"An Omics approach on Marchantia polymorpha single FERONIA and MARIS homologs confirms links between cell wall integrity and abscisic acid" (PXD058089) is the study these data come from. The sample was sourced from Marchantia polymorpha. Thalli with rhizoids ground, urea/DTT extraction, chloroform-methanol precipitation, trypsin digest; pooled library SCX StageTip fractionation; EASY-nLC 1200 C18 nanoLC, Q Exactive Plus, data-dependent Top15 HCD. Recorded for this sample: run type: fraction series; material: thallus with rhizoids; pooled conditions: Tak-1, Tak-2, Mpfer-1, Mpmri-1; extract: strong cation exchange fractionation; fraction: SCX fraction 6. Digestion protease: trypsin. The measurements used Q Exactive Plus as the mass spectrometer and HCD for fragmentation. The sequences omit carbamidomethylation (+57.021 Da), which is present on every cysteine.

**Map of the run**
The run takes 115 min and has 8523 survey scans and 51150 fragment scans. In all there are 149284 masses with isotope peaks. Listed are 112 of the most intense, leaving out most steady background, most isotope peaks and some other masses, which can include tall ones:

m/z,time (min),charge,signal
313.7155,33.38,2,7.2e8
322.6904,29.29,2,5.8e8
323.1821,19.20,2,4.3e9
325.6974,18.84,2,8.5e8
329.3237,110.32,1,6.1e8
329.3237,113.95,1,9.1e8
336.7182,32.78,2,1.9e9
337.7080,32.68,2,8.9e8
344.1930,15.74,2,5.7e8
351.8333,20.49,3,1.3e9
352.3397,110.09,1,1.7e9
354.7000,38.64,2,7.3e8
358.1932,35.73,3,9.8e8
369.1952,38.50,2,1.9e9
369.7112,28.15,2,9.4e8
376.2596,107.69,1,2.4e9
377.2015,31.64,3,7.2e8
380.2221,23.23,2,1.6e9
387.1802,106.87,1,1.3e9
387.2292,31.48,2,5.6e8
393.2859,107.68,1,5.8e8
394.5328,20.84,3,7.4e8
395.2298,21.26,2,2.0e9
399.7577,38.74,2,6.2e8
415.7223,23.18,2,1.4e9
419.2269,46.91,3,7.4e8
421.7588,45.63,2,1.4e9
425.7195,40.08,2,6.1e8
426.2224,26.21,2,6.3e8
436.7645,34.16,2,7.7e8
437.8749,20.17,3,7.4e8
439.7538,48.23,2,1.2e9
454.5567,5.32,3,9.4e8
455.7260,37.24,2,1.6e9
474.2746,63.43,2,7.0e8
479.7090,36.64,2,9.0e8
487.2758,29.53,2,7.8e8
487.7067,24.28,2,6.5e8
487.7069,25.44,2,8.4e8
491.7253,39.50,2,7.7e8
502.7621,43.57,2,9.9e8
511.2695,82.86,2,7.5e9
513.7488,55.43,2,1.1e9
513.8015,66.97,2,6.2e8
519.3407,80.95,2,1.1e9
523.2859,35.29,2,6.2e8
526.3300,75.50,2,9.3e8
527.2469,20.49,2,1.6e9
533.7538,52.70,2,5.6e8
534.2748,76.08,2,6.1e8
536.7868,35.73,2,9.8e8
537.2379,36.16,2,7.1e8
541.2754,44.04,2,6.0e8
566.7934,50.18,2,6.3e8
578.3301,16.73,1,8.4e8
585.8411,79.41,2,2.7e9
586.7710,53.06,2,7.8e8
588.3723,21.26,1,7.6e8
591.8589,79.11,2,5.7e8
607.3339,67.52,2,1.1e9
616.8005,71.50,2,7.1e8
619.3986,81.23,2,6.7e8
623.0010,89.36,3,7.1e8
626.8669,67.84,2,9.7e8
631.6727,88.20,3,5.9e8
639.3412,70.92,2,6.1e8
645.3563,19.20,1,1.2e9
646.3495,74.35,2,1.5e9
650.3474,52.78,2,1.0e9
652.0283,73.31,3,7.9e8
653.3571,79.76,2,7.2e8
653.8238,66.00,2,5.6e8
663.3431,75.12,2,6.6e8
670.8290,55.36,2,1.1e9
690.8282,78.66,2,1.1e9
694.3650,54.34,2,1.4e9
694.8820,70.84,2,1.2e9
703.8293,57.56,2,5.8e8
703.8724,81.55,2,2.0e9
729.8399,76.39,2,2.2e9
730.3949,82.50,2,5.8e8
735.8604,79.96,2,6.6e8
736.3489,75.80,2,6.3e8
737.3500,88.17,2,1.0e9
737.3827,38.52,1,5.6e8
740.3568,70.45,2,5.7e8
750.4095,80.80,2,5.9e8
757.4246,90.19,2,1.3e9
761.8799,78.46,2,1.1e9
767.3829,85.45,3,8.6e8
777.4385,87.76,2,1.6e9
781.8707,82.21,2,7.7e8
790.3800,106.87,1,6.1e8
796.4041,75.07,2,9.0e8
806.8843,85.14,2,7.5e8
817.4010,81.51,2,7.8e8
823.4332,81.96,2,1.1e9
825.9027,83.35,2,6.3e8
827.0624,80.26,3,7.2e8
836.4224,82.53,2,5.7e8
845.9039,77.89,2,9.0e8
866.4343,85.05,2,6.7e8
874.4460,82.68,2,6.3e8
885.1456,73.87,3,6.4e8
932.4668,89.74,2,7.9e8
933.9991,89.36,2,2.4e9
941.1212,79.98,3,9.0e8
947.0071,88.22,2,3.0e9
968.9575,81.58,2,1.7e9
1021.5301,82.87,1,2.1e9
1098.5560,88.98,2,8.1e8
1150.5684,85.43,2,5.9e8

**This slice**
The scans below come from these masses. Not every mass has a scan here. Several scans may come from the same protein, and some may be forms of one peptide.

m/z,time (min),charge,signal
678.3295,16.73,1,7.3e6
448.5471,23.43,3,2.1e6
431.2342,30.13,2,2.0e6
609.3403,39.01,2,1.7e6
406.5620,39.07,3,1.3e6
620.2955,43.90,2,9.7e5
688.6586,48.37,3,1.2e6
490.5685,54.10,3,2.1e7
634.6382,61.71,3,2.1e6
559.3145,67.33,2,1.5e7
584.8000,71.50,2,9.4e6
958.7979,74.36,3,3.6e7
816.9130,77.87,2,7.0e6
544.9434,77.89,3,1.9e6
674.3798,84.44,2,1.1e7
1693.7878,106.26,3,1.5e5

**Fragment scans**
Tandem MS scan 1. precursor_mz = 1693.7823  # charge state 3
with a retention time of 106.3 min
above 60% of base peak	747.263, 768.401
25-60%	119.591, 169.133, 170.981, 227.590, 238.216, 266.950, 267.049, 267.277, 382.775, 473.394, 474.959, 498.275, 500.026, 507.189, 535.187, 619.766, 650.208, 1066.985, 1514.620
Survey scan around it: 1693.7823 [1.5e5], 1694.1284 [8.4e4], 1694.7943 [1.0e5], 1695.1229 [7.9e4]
Fragment assignments: -
Assignment: unassigned

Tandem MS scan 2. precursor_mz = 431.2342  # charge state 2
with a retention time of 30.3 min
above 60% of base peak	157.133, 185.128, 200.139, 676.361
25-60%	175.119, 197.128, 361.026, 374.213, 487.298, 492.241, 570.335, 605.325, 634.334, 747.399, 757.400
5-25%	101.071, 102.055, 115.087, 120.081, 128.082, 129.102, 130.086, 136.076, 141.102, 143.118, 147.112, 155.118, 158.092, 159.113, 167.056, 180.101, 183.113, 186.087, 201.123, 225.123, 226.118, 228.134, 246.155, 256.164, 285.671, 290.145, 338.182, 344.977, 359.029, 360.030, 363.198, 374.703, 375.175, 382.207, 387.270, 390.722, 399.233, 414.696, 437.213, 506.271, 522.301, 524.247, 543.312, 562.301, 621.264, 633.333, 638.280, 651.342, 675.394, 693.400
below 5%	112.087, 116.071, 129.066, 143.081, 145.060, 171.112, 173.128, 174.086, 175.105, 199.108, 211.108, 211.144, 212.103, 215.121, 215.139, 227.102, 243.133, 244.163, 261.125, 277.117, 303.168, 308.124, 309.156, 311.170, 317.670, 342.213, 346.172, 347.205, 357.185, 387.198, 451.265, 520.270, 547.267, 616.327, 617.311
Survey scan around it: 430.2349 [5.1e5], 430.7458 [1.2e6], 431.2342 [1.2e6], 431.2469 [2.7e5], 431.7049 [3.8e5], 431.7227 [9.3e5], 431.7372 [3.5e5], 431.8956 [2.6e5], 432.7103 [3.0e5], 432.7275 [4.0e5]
Fragment assignments:
175.12 → y1+
246.16 → y2+
374.21 → y3+
487.30 → y4+
634.33 → y5+
317.67 → y5++
228.13 → b2+
158.09 → y1-NH3+
357.19 → y3-NH3+
570.34 → y5-CH4SO+
617.31 → y5-NH3+
285.67 → y5-CH4SO++
309.16 → y5-NH3++
211.11 → b2-NH3+
311.17 → b3-CH4SO+
200.14 → a2+
399.23 → parent-CH4SO++
101.07 → Imm-Q
112.09 → Imm-R-NH3
Assignment: NLM[Oxidation]IQAR
Certainty: high
Source protein: Glycoside hydrolase family 19 catalytic domain-containing protein (Mp_5g02510, A0AAF6BE78)
Apparently also in the isolation window: LAALESTR/2 at m/z 430.75, with b2+ 185.13, b3+ 256.16, y3+ 363.20, y4+ 492.24, y5+ 605.33, y6+ 676.36, y7+ 747.40

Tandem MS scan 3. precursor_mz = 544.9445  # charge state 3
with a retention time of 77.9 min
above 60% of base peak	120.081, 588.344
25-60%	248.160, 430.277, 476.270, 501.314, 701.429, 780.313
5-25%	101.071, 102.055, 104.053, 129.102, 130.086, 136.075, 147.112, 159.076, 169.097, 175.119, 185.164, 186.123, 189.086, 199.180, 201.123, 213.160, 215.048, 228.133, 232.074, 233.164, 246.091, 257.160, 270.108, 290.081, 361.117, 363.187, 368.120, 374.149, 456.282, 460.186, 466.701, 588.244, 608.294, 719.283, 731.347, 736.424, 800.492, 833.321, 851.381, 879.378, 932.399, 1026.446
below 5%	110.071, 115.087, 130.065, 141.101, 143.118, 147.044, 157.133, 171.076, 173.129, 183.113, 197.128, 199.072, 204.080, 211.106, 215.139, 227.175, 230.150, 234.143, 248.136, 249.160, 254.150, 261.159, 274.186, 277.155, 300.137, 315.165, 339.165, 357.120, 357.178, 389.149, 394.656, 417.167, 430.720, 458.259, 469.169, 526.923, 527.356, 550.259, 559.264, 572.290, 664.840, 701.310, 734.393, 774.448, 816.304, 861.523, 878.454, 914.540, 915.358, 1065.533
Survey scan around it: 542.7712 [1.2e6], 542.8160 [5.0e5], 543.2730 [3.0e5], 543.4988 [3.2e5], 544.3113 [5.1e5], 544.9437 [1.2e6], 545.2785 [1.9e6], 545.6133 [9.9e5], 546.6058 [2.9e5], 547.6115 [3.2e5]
Fragment assignments:
175.12 → y1+
274.19 → y2+
430.28 → y4+
501.31 → y5+
588.34 → y6+
701.43 → y7+
800.49 → y8+
914.54 → y9+
232.07 → b2+
361.12 → b3+
460.19 → b4+
588.24 → b5+
719.28 → b6+
833.32 → b7+
932.40 → b8+
257.16 → y2-NH3+
816.30 → b7-NH3+
204.08 → a2+
228.13 → int(AGV)
315.17 → int(SAGV)
339.17 → int(EVQ-H2O)
357.18 → int(EVQ)
374.15 → int(QMN)
389.15 → int(CEV)
101.07 → Imm-Q
102.06 → Imm-E
104.05 → Imm-M
Assignment: ACEVQMNVLSAGVVR
Certainty: very high
Source protein: PrpF protein (Mp_3g18680, A0AAF6B2A2)

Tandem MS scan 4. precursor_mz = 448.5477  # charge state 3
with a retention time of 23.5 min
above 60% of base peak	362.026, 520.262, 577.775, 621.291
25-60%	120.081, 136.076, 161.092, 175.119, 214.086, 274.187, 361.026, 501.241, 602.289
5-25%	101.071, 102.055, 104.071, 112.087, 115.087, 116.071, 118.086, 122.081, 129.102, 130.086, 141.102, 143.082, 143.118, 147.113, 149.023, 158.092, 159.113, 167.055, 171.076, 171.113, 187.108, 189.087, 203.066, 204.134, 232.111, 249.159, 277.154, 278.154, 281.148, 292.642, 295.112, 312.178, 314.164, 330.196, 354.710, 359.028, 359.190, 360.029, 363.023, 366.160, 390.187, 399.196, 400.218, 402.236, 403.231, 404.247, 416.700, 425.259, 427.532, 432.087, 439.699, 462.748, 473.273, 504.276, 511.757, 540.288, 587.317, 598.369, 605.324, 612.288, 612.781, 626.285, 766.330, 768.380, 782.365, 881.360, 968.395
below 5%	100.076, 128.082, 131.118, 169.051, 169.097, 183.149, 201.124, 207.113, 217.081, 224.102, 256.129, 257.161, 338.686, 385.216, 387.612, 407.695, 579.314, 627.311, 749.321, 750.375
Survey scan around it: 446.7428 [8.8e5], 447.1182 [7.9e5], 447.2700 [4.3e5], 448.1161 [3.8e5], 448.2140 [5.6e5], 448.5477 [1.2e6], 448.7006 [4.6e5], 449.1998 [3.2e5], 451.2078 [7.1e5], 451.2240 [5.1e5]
Fragment assignments:
175.12 → y1+
274.19 → y2+
403.23 → y3+
504.28 → y4+
605.32 → y5+
462.75 → y7++
520.26 → y8++
577.78 → y9++
621.29 → y10++
189.09 → b2+
158.09 → y1-NH3+
257.16 → y2-NH3+
385.22 → y3-H2O+
587.32 → y5-H2O+
750.38 → y6-H2O+
612.29 → y10-H2O++
612.78 → y10-NH3++
171.08 → b2-H2O+
161.09 → a2+
203.07 → int(SD)
102.06 → Imm-E
112.09 → Imm-R-NH3
136.08 → Imm-Y
Assignment: TSDDRYTTEVR picked at isotope +1
Certainty: very high
Source protein: PrpF protein (Mp_3g18680, A0AAF6B2A2)

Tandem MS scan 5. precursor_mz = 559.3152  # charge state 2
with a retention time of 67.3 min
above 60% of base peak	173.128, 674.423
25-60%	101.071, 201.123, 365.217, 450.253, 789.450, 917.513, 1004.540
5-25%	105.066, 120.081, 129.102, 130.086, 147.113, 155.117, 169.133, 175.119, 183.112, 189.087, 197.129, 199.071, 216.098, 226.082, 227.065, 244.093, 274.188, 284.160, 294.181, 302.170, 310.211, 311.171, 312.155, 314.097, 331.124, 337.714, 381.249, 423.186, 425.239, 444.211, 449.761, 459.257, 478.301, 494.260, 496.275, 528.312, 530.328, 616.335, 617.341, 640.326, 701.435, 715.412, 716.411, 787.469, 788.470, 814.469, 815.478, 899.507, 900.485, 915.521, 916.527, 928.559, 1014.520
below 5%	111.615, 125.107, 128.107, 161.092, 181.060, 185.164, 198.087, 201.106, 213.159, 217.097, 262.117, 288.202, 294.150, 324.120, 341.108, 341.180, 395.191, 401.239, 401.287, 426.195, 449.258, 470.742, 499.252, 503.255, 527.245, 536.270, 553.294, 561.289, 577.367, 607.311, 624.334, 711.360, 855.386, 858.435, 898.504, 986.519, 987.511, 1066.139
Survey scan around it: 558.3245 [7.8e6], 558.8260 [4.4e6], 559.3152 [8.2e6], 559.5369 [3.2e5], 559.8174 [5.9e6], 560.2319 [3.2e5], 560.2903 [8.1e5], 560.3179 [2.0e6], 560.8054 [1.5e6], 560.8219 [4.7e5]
Fragment assignments:
147.11 → y1+
294.18 → y2+
365.22 → y3+
478.30 → y4+
577.37 → y5+
674.42 → y6+
337.71 → y6++
789.45 → y7+
917.51 → y8+
459.26 → y8++
1004.54 → y9+
201.12 → b2+
444.21 → b4+
640.33 → b6+
129.10 → y1-H2O+
130.09 → y1-NH3+
900.49 → y8-NH3+
450.25 → y8-H2O++
987.51 → y9-NH3+
494.26 → y9-NH3++
183.11 → b2-H2O+
311.17 → b3-H2O+
312.16 → b3-NH3+
426.20 → b4-H2O+
173.13 → a2+
169.13 → int(PV-CO)
185.16 → int(VI-CO)
197.13 → int(PV)
198.09 → int(SQ-H2O)
213.16 → int(VI)
216.10 → int(SQ)
244.09 → int(QD)
310.21 → int(PVI)
331.12 → int(SQD)
381.25 → int(PVIA)
425.24 → int(DPVI)
101.07 → Imm-Q
120.08 → Imm-F
Assignment: LSQDPVIAFK
Certainty: high
Source protein: Glycoside hydrolase family 19 catalytic domain-containing protein (Mp_5g02510, A0AAF6BE78)
Apparently also in the isolation window: TVQSGIELLR/2 at m/z 558.33, with y1+ 175.12, y2+ 288.20, y3+ 401.29, y4+ 530.33, y7+ 787.47, y8+ 915.52

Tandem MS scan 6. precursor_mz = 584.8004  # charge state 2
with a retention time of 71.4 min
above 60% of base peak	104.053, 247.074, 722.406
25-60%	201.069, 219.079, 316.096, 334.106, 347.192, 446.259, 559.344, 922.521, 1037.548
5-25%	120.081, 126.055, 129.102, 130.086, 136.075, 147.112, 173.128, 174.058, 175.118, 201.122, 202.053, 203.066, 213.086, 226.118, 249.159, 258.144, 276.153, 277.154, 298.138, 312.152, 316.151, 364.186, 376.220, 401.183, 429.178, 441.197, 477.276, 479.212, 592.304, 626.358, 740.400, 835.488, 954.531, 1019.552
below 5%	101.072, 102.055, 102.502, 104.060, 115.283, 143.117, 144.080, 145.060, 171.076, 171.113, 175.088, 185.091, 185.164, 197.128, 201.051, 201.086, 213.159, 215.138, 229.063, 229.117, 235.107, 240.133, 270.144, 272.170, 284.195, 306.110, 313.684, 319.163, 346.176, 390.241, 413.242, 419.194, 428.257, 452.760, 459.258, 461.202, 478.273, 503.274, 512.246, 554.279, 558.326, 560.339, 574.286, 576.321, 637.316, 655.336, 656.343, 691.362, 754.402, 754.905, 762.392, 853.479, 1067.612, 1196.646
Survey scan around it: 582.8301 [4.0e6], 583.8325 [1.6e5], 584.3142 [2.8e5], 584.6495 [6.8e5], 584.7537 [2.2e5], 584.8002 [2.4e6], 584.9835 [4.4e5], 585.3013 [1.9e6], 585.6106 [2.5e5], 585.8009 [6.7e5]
Fragment assignments:
147.11 → y1+
276.15 → y2+
347.19 → y3+
446.26 → y4+
559.34 → y5+
722.41 → y6+
835.49 → y7+
922.52 → y8+
1037.55 → y9+
247.07 → b2+
334.11 → b3+
129.10 → y1-H2O+
130.09 → y1-NH3+
258.14 → y2-H2O+
452.76 → y8-H2O++
229.06 → b2-H2O+
316.10 → b3-H2O+
429.18 → b4-H2O+
219.08 → a2+
306.11 → a3+
143.12 → int(VA-CO)
171.11 → int(VA)
173.13 → int(SL-CO)
185.16 → int(LV-CO)
201.09 → int(AE)
201.12 → int(SL)
203.07 → int(DS)
213.16 → int(LV)
249.16 → int(LY-CO)
277.15 → int(LY)
284.20 → int(LVA)
298.14 → int(DSL-H2O)
316.15 → int(DSL)
346.18 → int(SLY-H2O)
364.19 → int(SLY)
376.22 → int(YLV)
479.21 → int(DSLY)
102.06 → Imm-E
104.05 → Imm-M
136.08 → Imm-Y
Assignment: MDSLYLVAEK
Certainty: very high
Source protein: Glycoside hydrolase family 19 catalytic domain-containing protein (Mp_5g02510, A0AAF6BE78)

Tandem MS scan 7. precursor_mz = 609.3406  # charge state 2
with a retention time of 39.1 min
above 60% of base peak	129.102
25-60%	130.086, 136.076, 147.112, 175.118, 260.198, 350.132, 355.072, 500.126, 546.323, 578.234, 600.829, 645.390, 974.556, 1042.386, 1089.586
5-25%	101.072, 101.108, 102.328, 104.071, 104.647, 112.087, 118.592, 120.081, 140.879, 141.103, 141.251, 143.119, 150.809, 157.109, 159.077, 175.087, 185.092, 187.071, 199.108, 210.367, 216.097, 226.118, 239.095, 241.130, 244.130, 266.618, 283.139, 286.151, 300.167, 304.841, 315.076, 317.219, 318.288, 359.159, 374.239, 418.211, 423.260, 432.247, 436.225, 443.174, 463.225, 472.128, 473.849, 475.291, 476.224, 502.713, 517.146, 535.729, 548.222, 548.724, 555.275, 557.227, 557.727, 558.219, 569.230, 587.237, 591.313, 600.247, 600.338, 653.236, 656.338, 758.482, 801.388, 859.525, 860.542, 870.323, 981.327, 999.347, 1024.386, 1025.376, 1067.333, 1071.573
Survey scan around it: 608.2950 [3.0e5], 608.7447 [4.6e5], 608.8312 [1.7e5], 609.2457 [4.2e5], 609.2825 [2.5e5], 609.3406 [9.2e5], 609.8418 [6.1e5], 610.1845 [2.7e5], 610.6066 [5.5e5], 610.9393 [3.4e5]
Fragment assignments:
147.11 → y1+
260.20 → y2+
317.22 → y3+
374.24 → y4+
475.29 → y5+
546.32 → y6+
645.39 → y7+
758.48 → y8+
859.53 → y9+
974.56 → y10+
1089.59 → y11+
244.13 → b2+
359.16 → b3+
1071.57 → b11+
129.10 → y1-H2O+
130.09 → y1-NH3+
226.12 → b2-H2O+
443.17 → b4-NH3+
555.28 → b5-H2O+
101.11 → a1+
600.34 → parent-H2O++
600.83 → parent-NH3++
216.10 → int(TGG)
Assignment: KDDTLVATGGLK
Certainty: very high
Source protein: ABC transporter domain-containing protein (Mp_7g16260, A0AAF6C0A6)

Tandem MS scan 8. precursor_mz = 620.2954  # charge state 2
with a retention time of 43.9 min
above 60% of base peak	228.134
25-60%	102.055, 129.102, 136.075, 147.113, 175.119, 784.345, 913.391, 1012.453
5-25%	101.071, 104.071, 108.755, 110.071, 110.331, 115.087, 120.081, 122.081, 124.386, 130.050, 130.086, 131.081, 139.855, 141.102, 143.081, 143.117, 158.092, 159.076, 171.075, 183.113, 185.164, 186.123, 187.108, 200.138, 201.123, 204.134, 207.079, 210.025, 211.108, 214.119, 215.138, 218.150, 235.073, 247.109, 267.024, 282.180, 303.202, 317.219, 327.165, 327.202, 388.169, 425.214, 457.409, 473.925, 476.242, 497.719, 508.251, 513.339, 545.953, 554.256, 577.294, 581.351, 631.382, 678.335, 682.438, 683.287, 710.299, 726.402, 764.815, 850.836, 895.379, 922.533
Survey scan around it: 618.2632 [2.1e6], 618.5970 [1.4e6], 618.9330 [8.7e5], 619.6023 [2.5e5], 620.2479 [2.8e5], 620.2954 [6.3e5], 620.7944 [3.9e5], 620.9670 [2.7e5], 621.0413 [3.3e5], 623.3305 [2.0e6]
Fragment assignments:
175.12 → y1+
425.21 → y3+
554.26 → y4+
784.35 → y6+
913.39 → y7+
1012.45 → y8+
228.13 → b2+
327.20 → b3+
158.09 → y1-NH3+
895.38 → y7-H2O+
211.11 → b2-NH3+
200.14 → a2+
186.12 → int(NV-CO)
214.12 → int(NV)
102.06 → Imm-E
136.08 → Imm-Y
Assignment: LNVETEESYR
Certainty: very high
Source protein: Uncharacterized protein (AXG93_2145s1670, A0A176VYI5)

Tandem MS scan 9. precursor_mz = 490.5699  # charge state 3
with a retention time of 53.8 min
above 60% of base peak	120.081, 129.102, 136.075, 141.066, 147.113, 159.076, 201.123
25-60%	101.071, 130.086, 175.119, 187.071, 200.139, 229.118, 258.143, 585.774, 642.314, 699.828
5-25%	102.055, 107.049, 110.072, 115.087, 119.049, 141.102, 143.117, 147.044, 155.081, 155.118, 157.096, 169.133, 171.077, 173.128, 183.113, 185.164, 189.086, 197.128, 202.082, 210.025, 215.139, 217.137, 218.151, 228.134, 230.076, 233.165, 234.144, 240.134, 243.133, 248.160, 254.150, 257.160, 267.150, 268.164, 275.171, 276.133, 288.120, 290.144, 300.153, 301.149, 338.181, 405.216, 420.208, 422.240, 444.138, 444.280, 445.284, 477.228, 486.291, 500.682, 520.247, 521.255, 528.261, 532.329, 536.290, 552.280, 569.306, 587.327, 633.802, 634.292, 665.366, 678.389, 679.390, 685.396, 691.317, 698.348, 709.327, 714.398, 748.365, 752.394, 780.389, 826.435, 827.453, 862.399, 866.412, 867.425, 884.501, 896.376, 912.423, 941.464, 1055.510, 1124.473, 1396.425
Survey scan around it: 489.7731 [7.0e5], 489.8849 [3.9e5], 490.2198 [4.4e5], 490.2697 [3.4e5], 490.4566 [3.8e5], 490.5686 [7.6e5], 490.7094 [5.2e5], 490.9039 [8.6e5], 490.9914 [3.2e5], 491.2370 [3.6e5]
Fragment assignments:
147.11 → y1+
275.17 → y2+
422.24 → y3+
569.31 → y4+
698.35 → y5+
826.44 → y6+
941.46 → y7+
1055.51 → y8+
528.26 → y8++
585.77 → y9++
642.31 → y10++
699.83 → y11++
187.07 → b2+
300.15 → b3+
129.10 → y1-H2O+
130.09 → y1-NH3+
257.16 → y2-H2O+
258.14 → y2-NH3+
405.22 → y3-NH3+
552.28 → y4-NH3+
633.80 → y10-NH3++
691.32 → y11-NH3++
159.08 → a2+
101.07 → Imm-Q
102.06 → Imm-E
120.08 → Imm-F
Assignment: ADLDNDKEFFQK
Certainty: very high
Source protein: PrpF protein (Mp_3g18680, A0AAF6B2A2)

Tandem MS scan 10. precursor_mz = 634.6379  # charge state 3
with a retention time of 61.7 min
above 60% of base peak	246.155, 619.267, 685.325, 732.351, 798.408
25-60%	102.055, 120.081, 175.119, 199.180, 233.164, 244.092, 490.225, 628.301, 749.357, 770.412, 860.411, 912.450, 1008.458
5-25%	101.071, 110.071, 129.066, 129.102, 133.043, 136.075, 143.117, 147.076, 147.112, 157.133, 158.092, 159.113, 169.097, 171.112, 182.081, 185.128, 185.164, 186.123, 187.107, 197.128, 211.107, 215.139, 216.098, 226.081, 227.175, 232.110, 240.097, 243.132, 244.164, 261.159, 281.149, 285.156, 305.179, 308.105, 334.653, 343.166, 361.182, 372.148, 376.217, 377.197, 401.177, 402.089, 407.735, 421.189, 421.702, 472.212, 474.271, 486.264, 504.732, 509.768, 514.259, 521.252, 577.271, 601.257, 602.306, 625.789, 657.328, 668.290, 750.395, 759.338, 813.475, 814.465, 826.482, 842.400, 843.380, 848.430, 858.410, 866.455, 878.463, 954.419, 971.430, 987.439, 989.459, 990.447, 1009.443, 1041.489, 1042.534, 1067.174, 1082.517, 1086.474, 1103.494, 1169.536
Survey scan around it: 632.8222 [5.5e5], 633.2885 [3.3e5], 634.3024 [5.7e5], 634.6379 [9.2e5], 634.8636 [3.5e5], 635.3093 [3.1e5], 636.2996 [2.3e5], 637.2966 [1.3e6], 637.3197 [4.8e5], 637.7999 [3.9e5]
Fragment assignments:
175.12 → y1+
246.16 → y2+
361.18 → y3+
490.23 → y4+
619.27 → y5+
732.35 → y6+
860.41 → y7+
989.46 → y8+
1103.49 → y9+
401.18 → b3+
514.26 → b4+
628.30 → b5+
685.33 → b6+
343.17 → b6++
798.41 → b7+
912.45 → b8+
1041.49 → b9+
521.25 → b9++
158.09 → y1-NH3+
472.21 → y4-H2O+
601.26 → y5-H2O+
842.40 → y7-H2O+
843.38 → y7-NH3+
421.70 → y7-H2O++
1086.47 → y9-NH3+
334.65 → b6-NH3++
486.26 → a4+
657.33 → a6+
770.41 → a7+
143.12 → int(GL-CO)
171.11 → int(GL)
215.14 → int(EI-CO)
216.10 → int(NE-CO)
226.08 → int(NE-H2O)
243.13 → int(EI)
244.09 → int(NE)
285.16 → int(ING)
372.15 → int(NEQ)
101.07 → Imm-Q
102.06 → Imm-E
Assignment: DREINGLNEQLEEDAR picked at isotope +1
Certainty: very high
Source protein: Uncharacterized protein (AXG93_2145s1670, A0A176VYI5)

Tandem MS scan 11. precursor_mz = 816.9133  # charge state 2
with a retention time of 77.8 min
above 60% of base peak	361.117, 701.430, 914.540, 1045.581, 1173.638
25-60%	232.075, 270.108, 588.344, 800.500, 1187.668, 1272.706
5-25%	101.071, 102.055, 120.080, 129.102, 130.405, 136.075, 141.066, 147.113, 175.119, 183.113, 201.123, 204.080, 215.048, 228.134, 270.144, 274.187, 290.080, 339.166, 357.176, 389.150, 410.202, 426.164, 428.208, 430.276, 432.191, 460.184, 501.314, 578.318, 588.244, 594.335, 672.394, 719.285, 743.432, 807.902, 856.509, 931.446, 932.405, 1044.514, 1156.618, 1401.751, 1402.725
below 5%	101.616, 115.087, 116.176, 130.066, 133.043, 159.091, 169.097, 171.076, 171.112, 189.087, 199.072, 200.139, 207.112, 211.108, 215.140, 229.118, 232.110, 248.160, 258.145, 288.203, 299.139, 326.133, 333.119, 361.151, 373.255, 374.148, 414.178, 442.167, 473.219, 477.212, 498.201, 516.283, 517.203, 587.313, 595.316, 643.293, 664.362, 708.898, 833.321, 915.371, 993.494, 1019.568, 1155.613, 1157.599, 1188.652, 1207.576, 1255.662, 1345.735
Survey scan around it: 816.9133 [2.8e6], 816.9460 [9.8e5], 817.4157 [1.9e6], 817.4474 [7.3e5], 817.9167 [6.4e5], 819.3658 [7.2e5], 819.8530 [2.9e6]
Same neutral mass as scan 3, at another charge and at about the same time. Recurring here: scan 3's y1+, y2+, y4+, y5+, y6+, y7+, y8+ and y9+.
Fragment assignments:
175.12 → y1+
274.19 → y2+
373.26 → y3+
430.28 → y4+
501.31 → y5+
588.34 → y6+
701.43 → y7+
800.50 → y8+
914.54 → y9+
1045.58 → y10+
1173.64 → y11+
1272.71 → y12+
1401.75 → y13+
232.08 → b2+
361.12 → b3+
460.18 → b4+
588.24 → b5+
719.29 → b6+
833.32 → b7+
1156.62 → y11-NH3+
578.32 → y11-H2O++
915.37 → b8-NH3+
204.08 → a2+
333.12 → a3+
432.19 → a4+
807.90 → parent-H2O++
183.11 → int(LS-H2O)
200.14 → int(VQ-CO)
201.12 → int(LS)
211.11 → int(EV-H2O)
228.13 → int(VQ)
229.12 → int(EV)
290.08 → int(CE)
339.17 → int(EVQ-H2O)
357.18 → int(EVQ)
374.15 → int(QMN)
389.15 → int(CEV)
473.22 → int(VQMN)
517.20 → int(CEVQ)
101.07 → Imm-Q
102.06 → Imm-E
133.04 → Imm-C(cam)
Assignment: ACEVQMNVLSAGVVR
Certainty: very high
Source protein: PrpF protein (Mp_3g18680, A0AAF6B2A2)

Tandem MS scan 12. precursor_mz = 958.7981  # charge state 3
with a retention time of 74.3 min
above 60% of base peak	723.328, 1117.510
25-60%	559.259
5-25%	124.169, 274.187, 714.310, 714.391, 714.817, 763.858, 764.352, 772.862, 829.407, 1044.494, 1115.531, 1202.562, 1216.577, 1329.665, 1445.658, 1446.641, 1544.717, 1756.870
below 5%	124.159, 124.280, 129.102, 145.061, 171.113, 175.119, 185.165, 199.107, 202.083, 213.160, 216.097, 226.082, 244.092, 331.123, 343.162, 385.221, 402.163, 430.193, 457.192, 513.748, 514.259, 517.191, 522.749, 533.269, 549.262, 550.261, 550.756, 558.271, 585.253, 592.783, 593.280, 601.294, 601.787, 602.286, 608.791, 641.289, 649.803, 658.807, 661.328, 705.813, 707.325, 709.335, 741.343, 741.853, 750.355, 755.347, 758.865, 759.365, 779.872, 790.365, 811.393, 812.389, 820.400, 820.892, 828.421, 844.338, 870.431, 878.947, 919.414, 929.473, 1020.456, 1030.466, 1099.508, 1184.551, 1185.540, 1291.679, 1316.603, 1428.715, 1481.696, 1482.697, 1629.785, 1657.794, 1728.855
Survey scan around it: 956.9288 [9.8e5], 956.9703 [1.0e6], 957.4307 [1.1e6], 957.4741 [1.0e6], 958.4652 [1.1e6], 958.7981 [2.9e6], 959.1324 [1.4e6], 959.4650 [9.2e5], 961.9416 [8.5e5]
Fragment assignments:
175.12 → y1+
274.19 → y2+
533.27 → y5+
661.33 → y6+
790.37 → y7+
919.41 → y8+
1020.46 → y9+
1117.51 → y10+
559.26 → y10++
1216.58 → y11+
608.79 → y11++
1329.67 → y12+
1428.72 → y13+
385.22 → b3+
514.26 → b4+
601.29 → b5+
828.42 → b7+
929.47 → b8+
1044.49 → b9+
522.75 → b9++
1115.53 → b10+
558.27 → b10++
1202.56 → b11+
601.79 → b11++
1316.60 → b12+
658.81 → b12++
1445.66 → b13+
723.33 → b13++
1544.72 → b14+
772.86 → b14++
1657.79 → b15+
829.41 → b15++
1756.87 → b16+
878.95 → b16++
1099.51 → y10-H2O+
550.26 → y10-H2O++
811.39 → b7-NH3+
513.75 → b9-H2O++
549.26 → b10-H2O++
1184.55 → b11-H2O+
1185.54 → b11-NH3+
592.78 → b11-H2O++
593.28 → b11-NH3++
649.80 → b12-H2O++
714.82 → b13-NH3++
763.86 → b14-H2O++
764.35 → b14-NH3++
820.40 → b15-H2O++
820.89 → b15-NH3++
870.43 → b16-NH3++
145.06 → int(GS)
171.11 → int(PT-CO)
185.17 → int(VL-CO)
199.11 → int(PT)
202.08 → int(SN)
213.16 → int(VL)
216.10 → int(NT)
226.08 → int(NE-H2O)
244.09 → int(NE)
331.12 → int(NTD)
343.16 → int(NEV)
402.16 → int(NTDA)
430.19 → int(SNEV)
457.19 → int(PTEE)
585.25 → int(PTEEQ)
602.29 → b11++ 13C
Assignment: RLDESLNTDASNEVLVPTEEQGSDVR picked at isotope +1
Certainty: very high
Source protein: Glycoside hydrolase family 19 catalytic domain-containing protein (Mp_5g02510, A0AAF6BE78)

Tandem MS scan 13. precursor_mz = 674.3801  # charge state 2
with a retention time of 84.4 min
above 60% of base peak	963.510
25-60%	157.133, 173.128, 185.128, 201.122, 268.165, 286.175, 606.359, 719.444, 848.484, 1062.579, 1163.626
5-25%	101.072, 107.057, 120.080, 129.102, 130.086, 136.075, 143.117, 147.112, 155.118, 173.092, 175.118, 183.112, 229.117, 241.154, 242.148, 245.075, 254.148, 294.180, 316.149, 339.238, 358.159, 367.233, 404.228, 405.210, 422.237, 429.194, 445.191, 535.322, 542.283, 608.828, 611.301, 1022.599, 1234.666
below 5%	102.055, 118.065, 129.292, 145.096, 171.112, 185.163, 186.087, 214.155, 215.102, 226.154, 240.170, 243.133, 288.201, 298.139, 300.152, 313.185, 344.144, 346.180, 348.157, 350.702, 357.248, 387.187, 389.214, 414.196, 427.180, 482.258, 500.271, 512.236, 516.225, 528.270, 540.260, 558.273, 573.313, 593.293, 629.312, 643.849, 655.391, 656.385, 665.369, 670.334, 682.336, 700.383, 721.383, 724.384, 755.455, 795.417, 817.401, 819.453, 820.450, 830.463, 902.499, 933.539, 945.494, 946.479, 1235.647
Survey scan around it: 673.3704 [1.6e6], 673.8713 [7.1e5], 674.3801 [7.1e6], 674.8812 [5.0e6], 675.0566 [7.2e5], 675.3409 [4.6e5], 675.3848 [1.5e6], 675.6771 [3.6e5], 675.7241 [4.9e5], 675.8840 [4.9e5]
Fragment assignments:
147.11 → y1+
294.18 → y2+
422.24 → y3+
535.32 → y4+
606.36 → y5+
719.44 → y6+
848.48 → y7+
963.51 → y8+
482.26 → y8++
1062.58 → y9+
1163.63 → y10+
1234.67 → y11+
185.13 → b2+
286.18 → b3+
500.27 → b5+
629.31 → b6+
129.10 → y1-H2O+
130.09 → y1-NH3+
404.23 → y3-H2O+
405.21 → y3-NH3+
945.49 → y8-H2O+
946.48 → y8-NH3+
573.31 → y10-H2O++
608.83 → y11-H2O++
268.17 → b3-H2O+
367.23 → b4-H2O+
611.30 → b6-H2O+
724.38 → b7-H2O+
795.42 → b8-H2O+
157.13 → a2+
665.37 → parent-H2O++
145.10 → int(AT-CO)
173.09 → int(AT)
173.13 → int(TV-CO)
183.11 → int(TV-H2O)
201.12 → int(TV)
214.16 → int(LQ-CO)
215.10 → int(VD)
242.15 → int(LQ)
243.13 → int(EI)
245.08 → int(DE)
298.14 → int(TVD-H2O)
313.19 → int(ALQ)
316.15 → int(TVD)
344.14 → int(VDE)
358.16 → int(DEI)
387.19 → int(ATVD)
389.21 → int(LQF)
429.19 → int(DEIA)
445.19 → int(TVDE)
101.07 → Imm-Q
102.06 → Imm-E
120.08 → Imm-F
Assignment: LATVDEIALQFK
Certainty: very high
Source protein: PrpF protein (Mp_3g18680, A0AAF6B2A2)

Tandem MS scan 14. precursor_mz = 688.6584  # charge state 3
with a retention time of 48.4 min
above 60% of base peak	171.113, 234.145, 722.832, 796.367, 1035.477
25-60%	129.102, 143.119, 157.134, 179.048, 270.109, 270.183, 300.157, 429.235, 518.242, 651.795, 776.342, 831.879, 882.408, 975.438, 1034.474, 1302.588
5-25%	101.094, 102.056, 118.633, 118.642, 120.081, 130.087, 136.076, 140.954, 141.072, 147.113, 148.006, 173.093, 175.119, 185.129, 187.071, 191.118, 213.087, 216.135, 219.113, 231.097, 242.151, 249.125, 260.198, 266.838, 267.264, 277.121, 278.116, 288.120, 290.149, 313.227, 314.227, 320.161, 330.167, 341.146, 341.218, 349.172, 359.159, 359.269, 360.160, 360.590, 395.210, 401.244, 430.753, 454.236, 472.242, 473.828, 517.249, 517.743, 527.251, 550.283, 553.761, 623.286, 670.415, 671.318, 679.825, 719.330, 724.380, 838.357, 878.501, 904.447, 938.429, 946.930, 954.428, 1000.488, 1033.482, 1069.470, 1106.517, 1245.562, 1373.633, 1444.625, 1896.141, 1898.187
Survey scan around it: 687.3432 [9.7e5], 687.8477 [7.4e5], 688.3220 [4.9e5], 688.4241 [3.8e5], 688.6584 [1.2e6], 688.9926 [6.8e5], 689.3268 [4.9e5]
Fragment assignments:
147.11 → y1+
234.15 → y2+
349.17 → y3+
719.33 → y7+
360.16 → y7++
776.34 → y8+
904.45 → y9+
1033.48 → y10+
517.25 → y10++
1245.56 → y12+
623.29 → y12++
1302.59 → y13+
651.80 → y13++
1373.63 → y14+
722.83 → y15++
796.37 → y16++
831.88 → y17++
882.41 → y18++
946.93 → y19++
975.44 → y20++
171.11 → b2+
300.16 → b3+
472.24 → b5+
129.10 → y1-H2O+
130.09 → y1-NH3+
216.14 → y2-H2O+
231.10 → y4-NH3++
454.24 → b5-H2O+
143.12 → a2+
173.09 → int(TA)
187.07 → int(GE)
191.12 → int(AF-CO)
213.09 → int(PD)
219.11 → int(AF)
270.11 → int(GPD)
288.12 → int(GET)
290.15 → int(AFA)
320.16 → int(TAF)
341.15 → int(AGPD)
359.16 → int(GETA)
527.25 → int(PDEKG)
102.06 → Imm-E
120.08 → Imm-F
Assignment: LGETAFAAGPDEKGPSGEDSK picked at isotope +1
Certainty: very high
Source protein: ABC transporter domain-containing protein (Mp_7g16260, A0AAF6C0A6)

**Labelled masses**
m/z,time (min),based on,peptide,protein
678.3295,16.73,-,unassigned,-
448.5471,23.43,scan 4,TSDDRYTTEVR picked at isotope +1,PrpF protein (A0AAF6B2A2)
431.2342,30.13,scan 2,NLM[Oxidation]IQAR,Glycoside hydrolase family 19 catalytic domain-containing protein (A0AAF6BE78)
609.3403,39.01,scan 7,KDDTLVATGGLK,ABC transporter domain-containing protein (A0AAF6C0A6)
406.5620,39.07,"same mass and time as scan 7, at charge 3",KDDTLVATGGLK,ABC transporter domain-containing protein (A0AAF6C0A6)
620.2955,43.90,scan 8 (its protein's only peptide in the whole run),LNVETEESYR,Uncharacterized protein (A0A176VYI5) (rests on one peptide)
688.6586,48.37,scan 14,LGETAFAAGPDEKGPSGEDSK picked at isotope +1,ABC transporter domain-containing protein (A0AAF6C0A6)
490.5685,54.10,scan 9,ADLDNDKEFFQK,PrpF protein (A0AAF6B2A2)
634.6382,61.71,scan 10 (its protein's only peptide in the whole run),DREINGLNEQLEEDAR picked at isotope +1,Uncharacterized protein (A0A176VYI5) (rests on one peptide)
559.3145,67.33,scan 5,LSQDPVIAFK,Glycoside hydrolase family 19 catalytic domain-containing protein (A0AAF6BE78)
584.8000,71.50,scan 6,MDSLYLVAEK,Glycoside hydrolase family 19 catalytic domain-containing protein (A0AAF6BE78)
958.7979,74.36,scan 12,RLDESLNTDASNEVLVPTEEQGSDVR picked at isotope +1,Glycoside hydrolase family 19 catalytic domain-containing protein (A0AAF6BE78)
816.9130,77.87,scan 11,ACEVQMNVLSAGVVR,PrpF protein (A0AAF6B2A2)
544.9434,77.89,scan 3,ACEVQMNVLSAGVVR,PrpF protein (A0AAF6B2A2)
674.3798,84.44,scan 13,LATVDEIALQFK,PrpF protein (A0AAF6B2A2)
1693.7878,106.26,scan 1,unassigned,-

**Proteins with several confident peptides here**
- Scans 2, 5, 6 and 12: 4 peptides of Glycoside hydrolase family 19 catalytic domain-containing protein (Mp_5g02510, A0AAF6BE78). These scans cover residues 15-40, 131-140, 174-180 and 479-488 of its 579 residues.
- Scans 3, 4, 9, 11 and 13: 4 peptides of PrpF protein (Mp_3g18680, A0AAF6B2A2). These scans cover residues 151-161, 259-270, 409-423 and 460-471 of its 479 residues.
- Scans 7 and 14: 2 peptides of ABC transporter domain-containing protein (Mp_7g16260, A0AAF6C0A6). These scans cover residues 187-207 and 694-705 of its 1712 residues.
- Scans 8 and 10: 2 peptides of Uncharacterized protein (AXG93_2145s1670, A0A176VYI5). These scans cover residues 37-46 and 180-195 of its 243 residues.